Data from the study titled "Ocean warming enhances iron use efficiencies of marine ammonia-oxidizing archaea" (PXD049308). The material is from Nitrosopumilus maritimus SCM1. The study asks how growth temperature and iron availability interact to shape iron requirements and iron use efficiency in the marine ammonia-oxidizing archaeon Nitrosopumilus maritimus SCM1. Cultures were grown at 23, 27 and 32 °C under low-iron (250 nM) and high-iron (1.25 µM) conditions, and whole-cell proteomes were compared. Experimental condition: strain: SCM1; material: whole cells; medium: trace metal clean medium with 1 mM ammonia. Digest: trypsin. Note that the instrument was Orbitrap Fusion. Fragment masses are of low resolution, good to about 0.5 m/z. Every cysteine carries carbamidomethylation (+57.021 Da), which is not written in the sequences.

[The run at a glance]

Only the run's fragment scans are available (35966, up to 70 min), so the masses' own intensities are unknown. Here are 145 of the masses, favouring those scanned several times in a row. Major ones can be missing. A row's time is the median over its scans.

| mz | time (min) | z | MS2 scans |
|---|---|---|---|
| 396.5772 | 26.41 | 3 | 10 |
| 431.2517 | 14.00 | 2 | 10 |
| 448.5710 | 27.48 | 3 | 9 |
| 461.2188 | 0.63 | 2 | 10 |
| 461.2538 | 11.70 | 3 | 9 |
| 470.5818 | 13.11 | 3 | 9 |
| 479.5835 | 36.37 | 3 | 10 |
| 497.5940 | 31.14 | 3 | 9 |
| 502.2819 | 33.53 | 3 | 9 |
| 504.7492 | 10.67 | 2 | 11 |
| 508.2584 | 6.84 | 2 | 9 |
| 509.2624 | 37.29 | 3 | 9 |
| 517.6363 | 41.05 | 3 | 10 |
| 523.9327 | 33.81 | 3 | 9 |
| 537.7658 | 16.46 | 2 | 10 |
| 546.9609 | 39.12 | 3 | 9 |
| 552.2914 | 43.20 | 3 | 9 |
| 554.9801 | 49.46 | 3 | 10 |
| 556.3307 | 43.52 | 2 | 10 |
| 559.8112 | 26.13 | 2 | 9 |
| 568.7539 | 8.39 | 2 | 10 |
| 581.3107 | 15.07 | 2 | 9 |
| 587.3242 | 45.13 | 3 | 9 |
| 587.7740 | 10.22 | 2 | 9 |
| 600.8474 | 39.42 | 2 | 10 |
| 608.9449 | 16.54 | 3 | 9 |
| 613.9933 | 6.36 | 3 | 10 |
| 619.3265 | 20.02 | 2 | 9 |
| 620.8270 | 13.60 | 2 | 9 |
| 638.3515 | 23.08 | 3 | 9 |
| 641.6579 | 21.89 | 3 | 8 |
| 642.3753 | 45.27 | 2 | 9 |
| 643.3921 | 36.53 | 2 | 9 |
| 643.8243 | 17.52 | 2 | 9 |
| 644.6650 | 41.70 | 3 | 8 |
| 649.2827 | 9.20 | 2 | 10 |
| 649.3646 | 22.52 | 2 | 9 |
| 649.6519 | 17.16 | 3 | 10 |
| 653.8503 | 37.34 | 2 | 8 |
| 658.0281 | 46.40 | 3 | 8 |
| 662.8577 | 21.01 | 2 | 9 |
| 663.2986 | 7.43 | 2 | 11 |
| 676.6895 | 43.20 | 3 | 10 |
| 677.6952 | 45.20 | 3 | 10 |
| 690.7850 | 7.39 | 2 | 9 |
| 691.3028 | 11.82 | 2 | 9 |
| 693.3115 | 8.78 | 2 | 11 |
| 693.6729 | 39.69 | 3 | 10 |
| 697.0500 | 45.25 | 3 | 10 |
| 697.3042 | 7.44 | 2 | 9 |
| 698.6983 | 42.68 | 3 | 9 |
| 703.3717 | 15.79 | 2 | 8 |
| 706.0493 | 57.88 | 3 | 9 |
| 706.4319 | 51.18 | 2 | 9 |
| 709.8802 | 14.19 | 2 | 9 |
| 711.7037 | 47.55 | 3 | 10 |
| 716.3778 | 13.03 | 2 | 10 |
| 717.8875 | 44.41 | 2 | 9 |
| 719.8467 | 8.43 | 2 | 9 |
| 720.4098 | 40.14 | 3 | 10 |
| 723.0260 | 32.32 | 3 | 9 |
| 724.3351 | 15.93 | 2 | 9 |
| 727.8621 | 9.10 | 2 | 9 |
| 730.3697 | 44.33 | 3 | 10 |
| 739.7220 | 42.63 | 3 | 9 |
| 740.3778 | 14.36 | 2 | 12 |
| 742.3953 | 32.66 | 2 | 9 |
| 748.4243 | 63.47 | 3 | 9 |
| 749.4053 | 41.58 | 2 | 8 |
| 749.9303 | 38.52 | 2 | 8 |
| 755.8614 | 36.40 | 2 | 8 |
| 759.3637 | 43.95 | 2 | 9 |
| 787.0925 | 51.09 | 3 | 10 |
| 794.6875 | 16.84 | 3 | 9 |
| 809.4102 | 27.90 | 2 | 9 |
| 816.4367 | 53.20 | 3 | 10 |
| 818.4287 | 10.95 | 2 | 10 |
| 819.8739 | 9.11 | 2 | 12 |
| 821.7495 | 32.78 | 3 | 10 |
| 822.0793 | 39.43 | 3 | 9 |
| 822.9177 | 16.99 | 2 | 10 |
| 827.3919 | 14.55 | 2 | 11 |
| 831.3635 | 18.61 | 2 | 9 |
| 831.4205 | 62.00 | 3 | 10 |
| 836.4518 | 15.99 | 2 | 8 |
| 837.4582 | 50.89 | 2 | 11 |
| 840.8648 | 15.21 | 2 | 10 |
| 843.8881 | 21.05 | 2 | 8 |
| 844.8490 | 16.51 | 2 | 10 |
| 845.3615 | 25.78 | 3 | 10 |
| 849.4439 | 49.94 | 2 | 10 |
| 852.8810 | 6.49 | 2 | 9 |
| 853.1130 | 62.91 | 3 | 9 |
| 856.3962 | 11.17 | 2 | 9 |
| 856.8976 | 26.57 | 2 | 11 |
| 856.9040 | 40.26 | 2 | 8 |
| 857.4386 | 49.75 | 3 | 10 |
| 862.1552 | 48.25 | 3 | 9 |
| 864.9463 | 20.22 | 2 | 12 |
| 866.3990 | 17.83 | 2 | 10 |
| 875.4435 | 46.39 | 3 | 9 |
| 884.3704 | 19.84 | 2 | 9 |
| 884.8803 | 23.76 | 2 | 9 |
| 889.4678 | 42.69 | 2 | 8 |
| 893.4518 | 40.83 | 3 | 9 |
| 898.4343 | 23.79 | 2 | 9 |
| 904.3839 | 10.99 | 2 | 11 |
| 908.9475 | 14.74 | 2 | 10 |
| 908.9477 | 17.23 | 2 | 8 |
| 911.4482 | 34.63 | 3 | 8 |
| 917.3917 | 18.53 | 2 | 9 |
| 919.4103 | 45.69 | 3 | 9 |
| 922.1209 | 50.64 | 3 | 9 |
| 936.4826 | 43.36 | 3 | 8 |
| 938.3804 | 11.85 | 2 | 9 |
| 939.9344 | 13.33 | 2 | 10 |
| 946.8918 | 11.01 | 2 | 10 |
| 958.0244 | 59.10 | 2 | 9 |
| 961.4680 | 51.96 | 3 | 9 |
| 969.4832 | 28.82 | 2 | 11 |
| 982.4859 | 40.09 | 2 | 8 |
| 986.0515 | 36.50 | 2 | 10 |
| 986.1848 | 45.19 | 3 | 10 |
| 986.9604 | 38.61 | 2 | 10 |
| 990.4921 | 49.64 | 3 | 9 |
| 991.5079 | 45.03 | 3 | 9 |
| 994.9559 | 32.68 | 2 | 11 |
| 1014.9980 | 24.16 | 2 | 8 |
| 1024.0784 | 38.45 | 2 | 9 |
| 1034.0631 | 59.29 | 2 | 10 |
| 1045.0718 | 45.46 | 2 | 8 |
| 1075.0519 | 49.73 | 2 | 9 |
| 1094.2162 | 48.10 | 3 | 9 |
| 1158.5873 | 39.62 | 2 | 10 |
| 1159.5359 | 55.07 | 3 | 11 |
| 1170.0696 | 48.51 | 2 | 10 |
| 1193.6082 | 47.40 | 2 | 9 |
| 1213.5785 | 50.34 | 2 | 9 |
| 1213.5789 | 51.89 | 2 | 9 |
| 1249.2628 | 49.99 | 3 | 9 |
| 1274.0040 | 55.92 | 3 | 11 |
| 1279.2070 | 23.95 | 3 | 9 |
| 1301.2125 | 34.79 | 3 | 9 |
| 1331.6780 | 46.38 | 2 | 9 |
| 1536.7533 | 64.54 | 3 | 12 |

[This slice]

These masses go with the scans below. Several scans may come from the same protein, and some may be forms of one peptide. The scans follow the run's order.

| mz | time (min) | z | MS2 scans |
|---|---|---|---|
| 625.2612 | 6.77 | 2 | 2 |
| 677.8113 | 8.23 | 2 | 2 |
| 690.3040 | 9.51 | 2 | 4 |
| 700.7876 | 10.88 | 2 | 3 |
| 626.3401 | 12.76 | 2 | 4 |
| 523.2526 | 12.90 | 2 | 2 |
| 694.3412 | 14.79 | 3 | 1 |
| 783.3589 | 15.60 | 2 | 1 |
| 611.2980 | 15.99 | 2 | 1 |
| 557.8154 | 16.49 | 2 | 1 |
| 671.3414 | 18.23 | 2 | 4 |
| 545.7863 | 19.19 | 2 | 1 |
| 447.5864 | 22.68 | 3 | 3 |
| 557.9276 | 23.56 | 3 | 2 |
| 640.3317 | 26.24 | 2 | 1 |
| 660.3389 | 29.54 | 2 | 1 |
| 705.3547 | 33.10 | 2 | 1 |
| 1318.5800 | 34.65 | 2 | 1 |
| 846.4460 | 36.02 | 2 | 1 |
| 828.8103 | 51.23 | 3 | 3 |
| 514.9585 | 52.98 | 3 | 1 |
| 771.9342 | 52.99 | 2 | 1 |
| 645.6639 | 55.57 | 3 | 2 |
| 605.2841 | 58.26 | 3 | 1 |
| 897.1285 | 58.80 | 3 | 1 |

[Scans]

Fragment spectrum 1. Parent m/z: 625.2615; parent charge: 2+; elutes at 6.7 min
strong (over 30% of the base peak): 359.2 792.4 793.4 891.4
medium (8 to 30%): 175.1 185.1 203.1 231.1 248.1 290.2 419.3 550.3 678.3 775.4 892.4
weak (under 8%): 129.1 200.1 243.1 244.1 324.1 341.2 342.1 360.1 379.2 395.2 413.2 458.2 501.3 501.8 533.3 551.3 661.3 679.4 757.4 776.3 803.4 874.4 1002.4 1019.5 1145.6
Peaks accounted for: y1 = 175.1, a2 = 203.1, b2 = 231.1, y2 = 290.2, b3-H2O = 341.2, b3 = 359.2, b3 13C = 360.1, y3 = 419.3, b4 = 458.2, y8-H2O^2 = 501.3, y4-NH3 = 533.3, y4 = 550.3, y4 13C = 551.3, y5-NH3 = 661.3, y5 = 678.3, y5 13C = 679.4, y6-NH3 = 775.4, y6-NH3 13C = 776.3, y6 = 792.4, y6 13C = 793.4, a7 = 803.4, y7-NH3 = 874.4, y7 = 891.4, y7 13C = 892.4, y8-NH3 = 1002.4, y8 = 1019.5
Suggested sequence: DDQVNQMEDR 99%

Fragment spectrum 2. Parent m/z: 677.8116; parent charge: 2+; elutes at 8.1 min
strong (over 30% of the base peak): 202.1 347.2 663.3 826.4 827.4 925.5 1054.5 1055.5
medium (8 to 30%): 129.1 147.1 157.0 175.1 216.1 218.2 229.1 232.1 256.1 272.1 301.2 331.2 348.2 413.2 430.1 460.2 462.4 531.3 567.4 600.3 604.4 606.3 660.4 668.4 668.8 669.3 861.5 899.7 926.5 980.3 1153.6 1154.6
Peaks accounted for: y1-H2O = 129.1, y1 = 147.1, b2 = 202.1, b3 = 301.2, y3-NH3 = 331.2, y3 = 348.2, b4-NH3 = 413.2, b4 = 430.1, y4-NH3 = 460.2, y5 = 606.3, y6 = 663.3, precursor-H2O^2 = 668.8, y7 = 826.4, y7 13C = 827.4, y8 = 925.5, y8 13C = 926.5, y9 = 1054.5, y9 13C = 1055.5, y10 = 1153.6, y10 13C = 1154.6
Suggested sequence: SNVEVYGEESNK 99%

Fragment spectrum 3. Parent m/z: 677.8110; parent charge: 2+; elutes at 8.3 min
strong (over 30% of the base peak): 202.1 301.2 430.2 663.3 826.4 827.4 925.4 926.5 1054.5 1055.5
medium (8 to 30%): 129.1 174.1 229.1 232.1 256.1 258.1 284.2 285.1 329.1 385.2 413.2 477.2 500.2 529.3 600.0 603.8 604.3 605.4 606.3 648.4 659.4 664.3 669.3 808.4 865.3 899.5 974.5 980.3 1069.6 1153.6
Same precursor as scan 2 and at about the same time. Shared peaks include that scan's b3, b4, y5, y6, y7, y8, y9 and y10.
Peaks accounted for: y1-H2O = 129.1, a2 = 174.1, b2 = 202.1, b3-NH3 = 284.2, b3 = 301.2, b4-NH3 = 413.2, b4 = 430.2, y4 = 477.2, b5 = 529.3, y5 = 606.3, y6 = 663.3, y6 13C = 664.3, y7-H2O = 808.4, y7 = 826.4, y7 13C = 827.4, y8 = 925.4, y8 13C = 926.5, y9 = 1054.5, y9 13C = 1055.5, y10 = 1153.6
Suggested sequence: SNVEVYGEESNK 99%

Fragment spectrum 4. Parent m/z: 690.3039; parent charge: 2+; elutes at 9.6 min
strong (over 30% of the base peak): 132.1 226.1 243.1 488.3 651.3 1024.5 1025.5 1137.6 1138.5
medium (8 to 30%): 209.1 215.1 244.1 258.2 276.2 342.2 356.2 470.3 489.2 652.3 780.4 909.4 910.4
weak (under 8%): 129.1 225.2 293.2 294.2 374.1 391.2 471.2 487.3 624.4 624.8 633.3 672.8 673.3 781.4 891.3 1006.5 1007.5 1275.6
Peaks accounted for: y1-H2O = 129.1, a2 = 215.1, b2-H2O = 225.2, b2-NH3 = 226.1, b2 = 243.1, y2-H2O = 258.2, y2 = 276.2, b3 = 356.2, y3-NH3 = 374.1, y3 = 391.2, y4-H2O = 470.3, y4 = 488.3, y4 13C = 489.2, y10-H2O^2 = 624.4, y5 = 651.3, y5 13C = 652.3, y6 = 780.4, y6 13C = 781.4, y7-H2O = 891.3, y7 = 909.4, y7 13C = 910.4, y8-H2O = 1006.5, y8 = 1024.5, y8 13C = 1025.5, y9 = 1137.6, y9 13C = 1138.5
Suggested sequence: NQIDEEYPDEK 99%

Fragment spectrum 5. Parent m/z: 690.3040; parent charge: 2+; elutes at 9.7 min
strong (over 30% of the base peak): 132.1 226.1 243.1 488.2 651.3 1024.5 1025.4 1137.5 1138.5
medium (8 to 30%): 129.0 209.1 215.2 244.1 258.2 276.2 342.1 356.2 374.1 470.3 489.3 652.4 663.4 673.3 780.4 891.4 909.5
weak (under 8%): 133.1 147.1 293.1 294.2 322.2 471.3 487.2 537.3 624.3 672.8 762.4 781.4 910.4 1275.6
Same precursor as scan 4 and at about the same time. Shared peaks include scan 4's b3, y2, y4, y5, y6, y7, y8 and y9.
Peaks accounted for: y1-H2O = 129.0, y1 = 147.1, a2 = 215.2, b2-NH3 = 226.1, b2 = 243.1, y2-H2O = 258.2, y2 = 276.2, b3 = 356.2, y3-NH3 = 374.1, y4-H2O = 470.3, y4 = 488.2, y4 13C = 489.3, y10-H2O^2 = 624.3, y5 = 651.3, y5 13C = 652.4, y6-H2O = 762.4, y6 = 780.4, y6 13C = 781.4, y7-H2O = 891.4, y7 = 909.5, y7 13C = 910.4, y8 = 1024.5, y8 13C = 1025.4, y9 = 1137.5, y9 13C = 1138.5
Suggested sequence: NQIDEEYPDEK 99%

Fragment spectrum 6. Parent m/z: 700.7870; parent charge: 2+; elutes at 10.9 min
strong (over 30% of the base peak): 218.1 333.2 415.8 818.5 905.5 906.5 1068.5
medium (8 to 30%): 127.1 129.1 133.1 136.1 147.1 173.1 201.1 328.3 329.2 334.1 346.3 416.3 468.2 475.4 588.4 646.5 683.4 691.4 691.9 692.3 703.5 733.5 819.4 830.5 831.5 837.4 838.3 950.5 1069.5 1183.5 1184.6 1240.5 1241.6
Peaks accounted for: y1-H2O = 129.1, a1 = 133.1, imm(Y) = 136.1, y1 = 147.1, y2-NH3 = 201.1, b2 or y2 = 218.1, y3-H2O = 328.3, y3-NH3 = 329.2, b3 = 333.2, y3 = 346.3, a4 = 468.2, y4 = 475.4, y5 = 588.4, precursor-H2O^2 = 691.9, y6 = 703.5, y7 = 818.5, y7 13C = 819.4, y8 = 905.5, y8 13C = 906.5, y9 = 1068.5, y9 13C = 1069.5, y10 = 1183.5, y10 13C = 1184.6, y11 = 1240.5, y11 13C = 1241.6
Suggested sequence: CGDYSDDLEQAK 99%

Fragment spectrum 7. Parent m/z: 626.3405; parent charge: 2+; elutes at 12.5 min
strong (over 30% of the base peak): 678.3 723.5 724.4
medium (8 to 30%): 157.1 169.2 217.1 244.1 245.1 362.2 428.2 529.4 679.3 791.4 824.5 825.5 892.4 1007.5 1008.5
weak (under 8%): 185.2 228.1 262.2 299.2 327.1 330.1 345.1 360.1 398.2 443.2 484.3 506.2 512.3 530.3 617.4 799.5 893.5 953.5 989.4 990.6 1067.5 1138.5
Peaks accounted for: a2 or y1-H2O = 157.1, b2 = 185.2, y2-H2O = 244.1, y2 = 262.2, b3 = 299.2, y7^2 = 362.2, b4 = 428.2, y5 or b5 = 529.4, precursor-H2O^2 = 617.4, y7 = 723.5, y7 13C = 724.4, y8 = 824.5, y8 13C = 825.5, y9 = 953.5, b10 = 990.6, y10 = 1067.5
Suggested sequence: ALNETPPPGLSR 99%

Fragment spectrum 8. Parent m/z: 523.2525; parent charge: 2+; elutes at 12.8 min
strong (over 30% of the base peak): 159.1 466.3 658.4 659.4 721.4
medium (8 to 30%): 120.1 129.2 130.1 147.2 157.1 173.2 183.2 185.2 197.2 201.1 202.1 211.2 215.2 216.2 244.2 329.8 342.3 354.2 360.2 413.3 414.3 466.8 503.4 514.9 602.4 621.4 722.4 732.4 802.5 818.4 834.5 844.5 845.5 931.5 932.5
Peaks accounted for: y1-H2O = 129.2, y1 = 147.2, imm(W) = 159.1, y6^2 = 329.8, a4 = 360.2, y6 = 658.4, y6 13C = 659.4, y7 = 844.5
Suggested sequence: GSGWPEGEVK 90%

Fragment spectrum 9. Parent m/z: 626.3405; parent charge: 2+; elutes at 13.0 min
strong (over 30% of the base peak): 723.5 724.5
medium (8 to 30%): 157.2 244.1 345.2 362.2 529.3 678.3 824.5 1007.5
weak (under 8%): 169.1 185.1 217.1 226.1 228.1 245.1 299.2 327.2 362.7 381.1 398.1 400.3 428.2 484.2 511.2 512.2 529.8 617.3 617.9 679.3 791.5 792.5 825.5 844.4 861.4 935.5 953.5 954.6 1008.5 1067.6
Same precursor as scan 7 and at about the same time. Recurring here: that scan's b2, b3, b4, y7, y7^2, y8, y9 and y10.
Peaks accounted for: a2 or y1-H2O = 157.2, b2 = 185.1, y2-H2O = 244.1, b3 = 299.2, y7^2 = 362.2, a4 = 400.3, b4 = 428.2, b5-H2O = 511.2, b5-NH3 = 512.2, b5 or y5 = 529.3, precursor-H2O^2 = 617.3, y7 = 723.5, y7 13C = 724.5, y8 = 824.5, y8 13C = 825.5, y9-H2O = 935.5, y9 = 953.5, y9 13C = 954.6, y10 = 1067.6
Suggested sequence: ALNETPPPGLSR 90%

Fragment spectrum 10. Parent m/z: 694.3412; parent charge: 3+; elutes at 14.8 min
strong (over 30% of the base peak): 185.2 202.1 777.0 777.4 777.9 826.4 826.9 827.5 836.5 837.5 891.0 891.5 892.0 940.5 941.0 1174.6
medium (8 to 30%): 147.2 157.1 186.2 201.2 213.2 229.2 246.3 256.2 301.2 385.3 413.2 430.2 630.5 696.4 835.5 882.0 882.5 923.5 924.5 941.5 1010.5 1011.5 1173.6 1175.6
Against scan 2, this peptide measures about 726.39 Da heavier. Recurring here: that scan's b2, b3, b4 and y1.
Peaks accounted for: y1 = 147.2, b2-NH3 = 185.2, b2 = 202.1, y2-NH3 = 229.2, y2 = 246.3, b3 = 301.2, b4-NH3 = 413.2, b4 = 430.2, y6 = 630.5, y14^2 = 777.0, y15^2 = 826.4, y16-H2O^2 = 882.0, y16^2 = 891.0, y17^2 = 940.5
Suggested sequence: SNVEVYGEESNKDSPSIVK 90%

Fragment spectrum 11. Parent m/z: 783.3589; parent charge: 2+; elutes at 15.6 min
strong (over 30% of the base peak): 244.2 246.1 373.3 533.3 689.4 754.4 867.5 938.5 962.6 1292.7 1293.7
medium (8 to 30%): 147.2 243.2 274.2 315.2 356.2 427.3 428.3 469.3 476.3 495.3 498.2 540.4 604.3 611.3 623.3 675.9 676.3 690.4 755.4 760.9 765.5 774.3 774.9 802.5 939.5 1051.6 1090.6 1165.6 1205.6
Peaks accounted for: y1 = 147.2, a4 = 373.3, y4 = 495.3, b5-NH3 = 498.2, b6-NH3 = 611.3, y5 = 623.3, y6 = 754.4, y6 13C = 755.4, precursor-H2O^2 = 774.3, y7 = 867.5, y8 = 938.5, y8 13C = 939.5, y9 = 1051.6, y10 = 1165.6
Suggested sequence: NGNDNIALMQCTSK 99%

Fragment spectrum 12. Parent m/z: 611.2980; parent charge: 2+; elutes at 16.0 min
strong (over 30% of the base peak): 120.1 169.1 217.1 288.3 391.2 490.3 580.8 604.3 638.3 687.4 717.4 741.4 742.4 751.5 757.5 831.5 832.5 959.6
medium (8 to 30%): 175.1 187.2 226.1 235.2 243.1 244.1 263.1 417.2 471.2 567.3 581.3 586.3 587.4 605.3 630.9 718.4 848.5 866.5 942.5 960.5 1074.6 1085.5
Peaks accounted for: y1 = 175.1, a2 = 235.2, b2 = 263.1, y2 = 288.3, b3 = 391.2, y8-H2O^2 = 471.2, y4 = 490.3, y5-H2O = 586.3, y5-NH3 = 587.4, y5 = 604.3, y5 13C = 605.3, y6 = 717.4, y6 13C = 718.4, y7 = 831.5, y7 13C = 832.5, y8-NH3 = 942.5, y8 = 959.6, y8 13C = 960.5, y9 = 1074.6
Suggested sequence: FDQNLNSDLR 99%

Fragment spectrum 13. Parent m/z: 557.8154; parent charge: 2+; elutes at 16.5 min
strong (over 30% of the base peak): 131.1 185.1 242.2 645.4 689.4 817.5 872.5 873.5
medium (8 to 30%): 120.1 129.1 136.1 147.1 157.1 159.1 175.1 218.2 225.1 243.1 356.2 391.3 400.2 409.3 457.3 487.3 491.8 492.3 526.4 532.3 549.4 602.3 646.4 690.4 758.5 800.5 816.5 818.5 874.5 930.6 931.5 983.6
Peaks accounted for: a2 or y1-H2O = 157.1, y1 = 175.1, b2 = 185.1, b4-NH3 = 409.3, y4 = 487.3, y5 = 602.3, y6 = 689.4, y6 13C = 690.4, y7 = 817.5, y7 13C = 818.5, y8 = 930.6, y8 13C = 931.5
Suggested sequence: ALLQSDVNVR 99%

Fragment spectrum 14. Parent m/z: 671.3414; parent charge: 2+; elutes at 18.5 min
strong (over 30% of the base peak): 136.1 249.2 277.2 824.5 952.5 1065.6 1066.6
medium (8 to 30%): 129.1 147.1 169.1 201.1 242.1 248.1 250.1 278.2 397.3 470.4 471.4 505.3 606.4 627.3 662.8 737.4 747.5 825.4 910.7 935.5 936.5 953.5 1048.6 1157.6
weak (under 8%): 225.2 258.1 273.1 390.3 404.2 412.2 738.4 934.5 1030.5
Peaks accounted for: y1-H2O = 129.1, y1 = 147.1, a2 = 249.2, y2-H2O = 258.1, b2 = 277.2, b3 = 390.3, y3 = 404.2, y4 = 505.3, y5 = 606.4, y6 = 737.4, y6 13C = 738.4, y7 = 824.5, y7 13C = 825.4, y8-H2O = 934.5, y8-NH3 = 935.5, y8-NH3 13C = 936.5, y8 = 952.5, y8 13C = 953.5, b9-H2O or y9-NH3 = 1048.6, y9 = 1065.6
Suggested sequence: YIIQSMTTQEK 99%

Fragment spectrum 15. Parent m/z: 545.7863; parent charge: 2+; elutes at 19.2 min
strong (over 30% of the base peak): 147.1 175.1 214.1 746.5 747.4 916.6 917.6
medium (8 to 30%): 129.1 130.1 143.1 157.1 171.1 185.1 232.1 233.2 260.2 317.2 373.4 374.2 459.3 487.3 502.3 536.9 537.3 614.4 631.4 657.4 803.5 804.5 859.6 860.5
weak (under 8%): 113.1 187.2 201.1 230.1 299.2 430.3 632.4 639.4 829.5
Peaks accounted for: y1-H2O = 129.1, a2 or y1 = 147.1, b2-H2O = 157.1, b2 = 175.1, b3-H2O = 214.1, b3 = 232.1, y2 = 260.2, a4 = 317.2, y3 = 373.4, y7^2 = 430.3, y4 = 502.3, precursor-H2O^2 = 536.9, y5-NH3 = 614.4, y5 = 631.4, y5 13C = 632.4, y6 = 746.5, y6 13C = 747.4, y7 = 859.6, y7 13C = 860.5, y8 = 916.6, y8 13C = 917.6
Suggested sequence: SSGIDEELIK 99%

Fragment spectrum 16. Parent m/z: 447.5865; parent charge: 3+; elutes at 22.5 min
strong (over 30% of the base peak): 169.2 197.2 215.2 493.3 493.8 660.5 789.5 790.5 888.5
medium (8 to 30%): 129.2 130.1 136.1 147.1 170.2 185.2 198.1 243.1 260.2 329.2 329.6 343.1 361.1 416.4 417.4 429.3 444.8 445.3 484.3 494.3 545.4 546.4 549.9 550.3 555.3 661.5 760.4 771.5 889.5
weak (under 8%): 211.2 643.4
Peaks accounted for: y1-H2O = 129.2, y1 = 147.1, a2 = 215.2, b2 = 243.1, y3 = 416.4, y7^2 = 444.8, y8-H2O^2 = 484.3, y8^2 = 493.3, y4 = 545.4, y4 13C = 546.4, y9^2 = 549.9, y5-NH3 = 643.4, y5 = 660.5, y6-H2O = 771.5, y6 = 789.5, y6 13C = 790.5, y7 = 888.5, y7 13C = 889.5
Suggested sequence: EILPVEDELRK 99%

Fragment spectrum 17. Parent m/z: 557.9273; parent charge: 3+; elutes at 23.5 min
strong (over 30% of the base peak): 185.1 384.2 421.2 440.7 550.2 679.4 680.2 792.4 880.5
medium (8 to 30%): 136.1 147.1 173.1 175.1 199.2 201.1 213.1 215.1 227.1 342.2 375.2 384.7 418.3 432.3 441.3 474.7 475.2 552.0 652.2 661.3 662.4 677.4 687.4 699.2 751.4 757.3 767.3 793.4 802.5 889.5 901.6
Peaks accounted for: y1 = 175.1, b6-H2O^2 or b9^3 = 375.2, b6^2 = 384.2, y3 = 421.2, b7^2 = 440.7, y4 = 550.2, precursor-H2O^3 = 552.0, b5 = 652.2, y5-H2O = 661.3, y5 = 679.4, y5 13C = 680.2, b6 = 767.3, y6 = 792.4, y6 13C = 793.4, b7 = 880.5
Suggested sequence: HKEEQDLLEEMDR 99%

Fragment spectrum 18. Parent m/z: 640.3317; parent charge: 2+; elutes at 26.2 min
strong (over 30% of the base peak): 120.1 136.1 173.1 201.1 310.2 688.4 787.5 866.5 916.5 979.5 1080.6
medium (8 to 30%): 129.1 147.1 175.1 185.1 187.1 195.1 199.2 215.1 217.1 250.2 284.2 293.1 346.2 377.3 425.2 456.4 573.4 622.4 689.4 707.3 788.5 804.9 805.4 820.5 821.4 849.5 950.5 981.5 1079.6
Peaks accounted for: imm(F) = 120.1, y1-H2O = 129.1, y1 = 147.1, b2-H2O = 199.2, y2-NH3 = 201.1, b2 = 217.1, y3 = 346.2, y7^2 = 425.2, y5 = 622.4, b7-H2O = 787.5, b7 = 805.4, y7 = 849.5, b8-H2O = 916.5, y8 = 950.5
Suggested sequence: TDLTLNFEQAK 98%

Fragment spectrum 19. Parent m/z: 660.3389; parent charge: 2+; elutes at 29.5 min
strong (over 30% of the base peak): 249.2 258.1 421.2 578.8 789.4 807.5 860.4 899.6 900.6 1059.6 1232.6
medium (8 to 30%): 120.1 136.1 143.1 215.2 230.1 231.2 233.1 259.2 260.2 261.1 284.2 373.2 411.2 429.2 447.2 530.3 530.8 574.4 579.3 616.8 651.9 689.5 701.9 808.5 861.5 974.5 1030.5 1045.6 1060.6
Peaks accounted for: a2 = 233.1, b3 = 421.2, y9^2 = 530.3, y5 = 574.4, y10^2 = 578.8, y6 = 689.5, y8 = 899.6, y8 13C = 900.6, y9 = 1059.6, b9 = 1060.6
Suggested sequence: YPCPIDSLNLK 99%

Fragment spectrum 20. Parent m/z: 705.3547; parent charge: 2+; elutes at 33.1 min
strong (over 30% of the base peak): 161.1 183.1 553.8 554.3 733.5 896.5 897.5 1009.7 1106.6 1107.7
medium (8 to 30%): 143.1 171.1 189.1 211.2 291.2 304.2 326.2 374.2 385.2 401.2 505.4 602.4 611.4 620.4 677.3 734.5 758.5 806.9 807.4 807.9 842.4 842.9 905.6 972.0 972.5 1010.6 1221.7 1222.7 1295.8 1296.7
Peaks accounted for: a2 = 161.1, b2-H2O = 171.1, b2 = 189.1, y3 = 291.2, b3 = 304.2, b4 = 401.2, y5 = 505.4, y10^2 = 553.8, y6-H2O or y11-H2O^2 = 602.4, y11^2 = 611.4, y6 = 620.4, b6 = 677.3, y7 = 733.5, y7 13C = 734.5, y8 = 896.5, y8 13C = 897.5, y9 = 1009.7, y9 13C = 1010.6, y10 = 1106.6, y10 13C = 1107.7, y11 = 1221.7, y11 13C = 1222.7
Suggested sequence: GMDPLYLDTISGK 99%

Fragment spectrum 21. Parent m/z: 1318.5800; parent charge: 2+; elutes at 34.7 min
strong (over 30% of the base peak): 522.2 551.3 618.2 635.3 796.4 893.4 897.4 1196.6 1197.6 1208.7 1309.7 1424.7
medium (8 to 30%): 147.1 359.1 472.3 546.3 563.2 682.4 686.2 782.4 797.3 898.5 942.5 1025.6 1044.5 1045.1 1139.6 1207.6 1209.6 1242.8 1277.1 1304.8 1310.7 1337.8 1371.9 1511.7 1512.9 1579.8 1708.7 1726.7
Peaks accounted for: y1 = 147.1, b4 = 472.3, y4 = 551.3, b5-NH3 = 618.2, b5 = 635.3, y5 = 682.4, b6 = 782.4, y6 = 796.4, b7-NH3 = 893.4, y7 = 897.4, y7 13C = 898.5, y8 = 1025.6, y9 = 1139.6, y10 = 1196.6, y10 13C = 1197.6, y12 = 1424.7, y13 = 1511.7, y13 13C = 1512.9, y15-H2O = 1708.7, y15 = 1726.7
Suggested sequence: LDENYFQNTSDLGNQTNMCMLK 99%

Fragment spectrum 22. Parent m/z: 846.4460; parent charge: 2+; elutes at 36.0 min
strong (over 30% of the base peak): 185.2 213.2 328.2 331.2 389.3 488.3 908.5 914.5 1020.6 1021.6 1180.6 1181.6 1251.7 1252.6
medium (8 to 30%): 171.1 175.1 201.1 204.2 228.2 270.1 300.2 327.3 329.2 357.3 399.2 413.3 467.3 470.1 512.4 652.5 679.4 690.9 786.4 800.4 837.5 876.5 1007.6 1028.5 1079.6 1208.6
Peaks accounted for: a2 = 185.2, y2 = 204.2, b2 = 213.2, a3 = 300.2, b3 = 328.2, y4 = 389.3, a4 = 413.3, y5 = 488.3, b5 = 512.4, precursor-H2O^2 = 837.5, y9 = 876.5, y11 = 1020.6, y11 13C = 1021.6, y12 = 1180.6, y12 13C = 1181.6, y13 = 1251.7
Suggested sequence: VLDLACGSGAFLVNAGK 99%

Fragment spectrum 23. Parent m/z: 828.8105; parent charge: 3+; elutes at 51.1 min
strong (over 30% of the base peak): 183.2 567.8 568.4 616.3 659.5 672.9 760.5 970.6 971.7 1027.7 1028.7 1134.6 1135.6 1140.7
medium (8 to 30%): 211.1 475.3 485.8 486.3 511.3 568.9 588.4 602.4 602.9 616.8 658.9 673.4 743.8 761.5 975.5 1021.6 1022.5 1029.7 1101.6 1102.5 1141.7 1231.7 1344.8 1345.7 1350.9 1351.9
Peaks accounted for: a2 = 183.2, b2 = 211.1, y5 = 475.3, y10^2 = 485.8, b11^2 = 567.8, y6 = 588.4, b12^2 = 616.3, y7 = 659.5, b13^2 = 672.9, y8 = 760.5, y8 13C = 761.5, y10 = 970.6, y10 13C = 971.7, y11 = 1027.7, y11 13C = 1028.7, b11 = 1134.6, b11 13C = 1135.6, y12 = 1140.7, y12 13C = 1141.7, b12 = 1231.7, b13 = 1344.8, b13 13C = 1345.7, y14 = 1350.9, y14 13C = 1351.9
Suggested sequence: IPVGLSDHSLDPIIGPITAISLGAK 90%

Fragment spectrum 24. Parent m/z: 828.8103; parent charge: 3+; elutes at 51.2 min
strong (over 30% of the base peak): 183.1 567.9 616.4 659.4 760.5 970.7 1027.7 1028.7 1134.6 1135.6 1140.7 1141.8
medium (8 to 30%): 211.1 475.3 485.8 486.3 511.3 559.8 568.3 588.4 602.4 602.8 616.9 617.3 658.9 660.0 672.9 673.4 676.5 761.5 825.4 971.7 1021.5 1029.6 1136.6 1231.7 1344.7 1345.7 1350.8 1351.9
Same precursor as scan 23 and at about the same time. Recurring here: scan 23's y6, y7, y8, y10, y10^2, y11, y12 and y14.
Peaks accounted for: a2 = 183.1, b2 = 211.1, y5 = 475.3, y10^2 = 485.8, b11^2 = 567.9, y6 = 588.4, b12^2 = 616.4, y7 = 659.4, b13^2 = 672.9, y8 = 760.5, y8 13C = 761.5, y10 = 970.7, y10 13C = 971.7, y11 = 1027.7, y11 13C = 1028.7, b11 = 1134.6, b11 13C = 1135.6, y12 = 1140.7, y12 13C = 1141.8, b12 = 1231.7, b13 = 1344.7, b13 13C = 1345.7, y14 = 1350.8, y14 13C = 1351.9
Suggested sequence: IPVGLSDHSLDPIIGPITAISLGAK 90%

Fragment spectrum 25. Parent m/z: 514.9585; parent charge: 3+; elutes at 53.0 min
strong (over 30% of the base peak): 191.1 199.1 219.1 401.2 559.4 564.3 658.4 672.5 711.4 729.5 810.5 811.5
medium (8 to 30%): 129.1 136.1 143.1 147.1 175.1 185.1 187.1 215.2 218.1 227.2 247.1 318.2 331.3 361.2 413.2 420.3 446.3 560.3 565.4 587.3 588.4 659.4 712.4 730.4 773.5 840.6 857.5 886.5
Peaks accounted for: y1-H2O = 129.1, y1 = 147.1, a2 = 199.1, y2 = 218.1, b2 = 227.2, y3 = 331.3, y8-H2O^2 = 420.3, y4 = 446.3, y5 = 559.4, y5 13C = 560.3, b6 = 587.3, y6 = 658.4, y6 13C = 659.4, y7 = 729.5, y7 13C = 730.4, y8-NH3 = 840.6, y8 = 857.5
Suggested sequence: LLGMGDVQAVLDLAK 99%

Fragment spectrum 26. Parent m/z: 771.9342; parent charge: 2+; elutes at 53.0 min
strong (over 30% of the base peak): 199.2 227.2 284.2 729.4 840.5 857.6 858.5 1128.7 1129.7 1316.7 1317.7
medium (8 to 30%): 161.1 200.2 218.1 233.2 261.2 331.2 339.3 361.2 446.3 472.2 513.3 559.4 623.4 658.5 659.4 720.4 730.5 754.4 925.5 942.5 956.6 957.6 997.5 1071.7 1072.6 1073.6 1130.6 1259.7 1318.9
The same neutral mass as scan 25, in a different charge state and at about the same time. Recurring here: scan 25's b2, y2, y3, y4, y5, y6, y7 and y8.
Peaks accounted for: a2 = 199.2, y2 = 218.1, b2 = 227.2, b3 = 284.2, y3 = 331.2, y4 = 446.3, b5 = 472.2, y5 = 559.4, y6 = 658.5, y7 = 729.4, y7 13C = 730.5, y8-NH3 = 840.5, y8 = 857.6, y8 13C = 858.5, y9 = 956.6, y9 13C = 957.6, y10 = 1071.7, y11 = 1128.7, y11 13C = 1129.7, y12 = 1259.7, y13 = 1316.7, y13 13C = 1317.7
Suggested sequence: LLGMGDVQAVLDLAK 99%

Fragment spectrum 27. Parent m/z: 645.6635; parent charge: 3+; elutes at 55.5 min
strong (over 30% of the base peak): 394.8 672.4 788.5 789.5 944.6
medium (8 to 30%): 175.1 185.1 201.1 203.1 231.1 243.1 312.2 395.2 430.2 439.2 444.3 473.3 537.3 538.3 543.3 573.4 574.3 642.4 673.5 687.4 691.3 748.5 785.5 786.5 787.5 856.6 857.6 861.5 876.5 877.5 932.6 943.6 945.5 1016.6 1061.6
Peaks accounted for: y8^2 = 394.8, b6 = 574.3, b13-H2O^2 = 642.4, y13-H2O^2 = 672.4, b7 = 687.4, y7 = 691.3, y8 = 788.5, y8 13C = 789.5, b10 = 1016.6
Suggested sequence: MGSLQGILESMPGLSGMVK 90%

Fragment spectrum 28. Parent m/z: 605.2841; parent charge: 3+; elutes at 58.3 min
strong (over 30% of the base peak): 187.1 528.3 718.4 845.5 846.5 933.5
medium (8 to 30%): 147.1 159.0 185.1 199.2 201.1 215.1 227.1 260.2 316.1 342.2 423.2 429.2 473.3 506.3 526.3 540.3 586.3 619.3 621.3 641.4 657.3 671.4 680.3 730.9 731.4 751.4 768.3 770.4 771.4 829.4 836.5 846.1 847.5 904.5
Peaks accounted for: y1 = 147.1, b4 = 506.3, b5 = 621.3, y6 = 718.4, b6 = 768.3, y7-NH3 = 829.4, y8 = 933.5
Suggested sequence: MNMEDFLSQLEEVTK 99%

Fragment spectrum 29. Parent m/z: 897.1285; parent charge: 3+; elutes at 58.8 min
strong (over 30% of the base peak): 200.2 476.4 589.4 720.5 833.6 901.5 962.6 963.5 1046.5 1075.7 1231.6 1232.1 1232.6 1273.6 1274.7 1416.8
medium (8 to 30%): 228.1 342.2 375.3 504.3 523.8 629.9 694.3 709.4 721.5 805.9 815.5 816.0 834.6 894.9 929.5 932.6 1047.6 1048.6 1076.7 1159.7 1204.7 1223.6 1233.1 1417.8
Peaks accounted for: a2 = 200.2, b2 = 228.1, y3 = 375.3, y4 = 476.4, b10^2 = 523.8, y5 = 589.4, y6 = 720.5, y6 13C = 721.5, y7-H2O or y22-H2O^3 = 815.5, y7 = 833.6, y7 13C = 834.6, y8 = 962.6, y8 13C = 963.5, b10 = 1046.5, b10 13C = 1047.6, y9 = 1075.7, y9 13C = 1076.7, b11 = 1159.7, y10 = 1204.7, y22^2 = 1231.6, b12 = 1273.6, b12 13C = 1274.7, y12 = 1416.8, y12 13C = 1417.8
Suggested sequence: NLPGPDHPFALNPDELELMITSIR 99%

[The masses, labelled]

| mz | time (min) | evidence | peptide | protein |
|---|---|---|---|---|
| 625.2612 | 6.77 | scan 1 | DDQVNQMEDR | srp54 |
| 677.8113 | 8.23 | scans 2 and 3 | SNVEVYGEESNK | srp54 |
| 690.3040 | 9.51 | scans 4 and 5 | NQIDEEYPDEK | Uncharacterized protein (A9A2U2) |
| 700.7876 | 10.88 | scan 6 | CGDYSDDLEQAK | N-acylneuraminate-9-phosphate synthase (A9A1R0) |
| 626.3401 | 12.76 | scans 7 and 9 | ALNETPPPGLSR | srp54 |
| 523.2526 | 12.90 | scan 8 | GSGWPEGEVK | srp54 |
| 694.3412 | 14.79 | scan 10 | SNVEVYGEESNKDSPSIVK | srp54 |
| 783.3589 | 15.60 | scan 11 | NGNDNIALMQCTSK | N-acylneuraminate-9-phosphate synthase (A9A1R0) |
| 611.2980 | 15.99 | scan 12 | FDQNLNSDLR | Restriction modification system DNA specificity domain (A9A377) |
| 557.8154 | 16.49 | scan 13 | ALLQSDVNVR | srp54 |
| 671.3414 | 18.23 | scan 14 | YIIQSMTTQEK | srp54 |
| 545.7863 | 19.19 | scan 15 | SSGIDEELIK | srp54 |
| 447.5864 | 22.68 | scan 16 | EILPVEDELRK | N-acylneuraminate-9-phosphate synthase (A9A1R0) |
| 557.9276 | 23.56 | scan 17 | HKEEQDLLEEMDR | srp54 |
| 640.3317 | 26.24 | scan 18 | TDLTLNFEQAK | Restriction modification system DNA specificity domain (A9A377) |
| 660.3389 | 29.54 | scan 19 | YPCPIDSLNLK | N-acylneuraminate-9-phosphate synthase (A9A1R0) |
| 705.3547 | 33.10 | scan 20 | GMDPLYLDTISGK | N-acylneuraminate-9-phosphate synthase (A9A1R0) |
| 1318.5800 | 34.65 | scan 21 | LDENYFQNTSDLGNQTNMCMLK | Restriction modification system DNA specificity domain (A9A377) |
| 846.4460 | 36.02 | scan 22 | VLDLACGSGAFLVNAGK | Restriction modification system DNA specificity domain (A9A377) |
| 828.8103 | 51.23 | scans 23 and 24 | IPVGLSDHSLDPIIGPITAISLGAK | N-acylneuraminate-9-phosphate synthase (A9A1R0) |
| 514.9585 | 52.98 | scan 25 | LLGMGDVQAVLDLAK | srp54 |
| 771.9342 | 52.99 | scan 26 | LLGMGDVQAVLDLAK | srp54 |
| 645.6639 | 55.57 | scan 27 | MGSLQGILESMPGLSGMVK | srp54 |
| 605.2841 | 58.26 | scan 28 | MNMEDFLSQLEEVTK | srp54 |
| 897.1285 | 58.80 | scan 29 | NLPGPDHPFALNPDELELMITSIR | N-acylneuraminate-9-phosphate synthase (A9A1R0) |

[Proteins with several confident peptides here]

- Scans 1, 2, 3, 7, 8, 9, 10, 13, 14, 15, 17, 25, 26, 27 and 28: 12 peptides of Signal recognition particle 54 kDa protein (srp54, A9A214). These scans cover residues 19-28, 37-46, 59-70, 153-171, 193-205, 292-306, 325-368, 374-384 and 402-411 of its 442 residues.
- Scans 6, 11, 16, 19, 20, 23, 24 and 29: 7 peptides of N-acylneuraminate-9-phosphate synthase (Nmar_0131, A9A1R0). These scans cover residues 25-36, 173-197, 208-232, 243-266, 278-288 and 323-335 of its 351 residues.
- Scans 12, 18, 21 and 22: 4 peptides of Restriction modification system DNA specificity domain (Nmar_0610, A9A377). These scans cover residues 64-74, 286-302 and 514-545 of its 730 residues.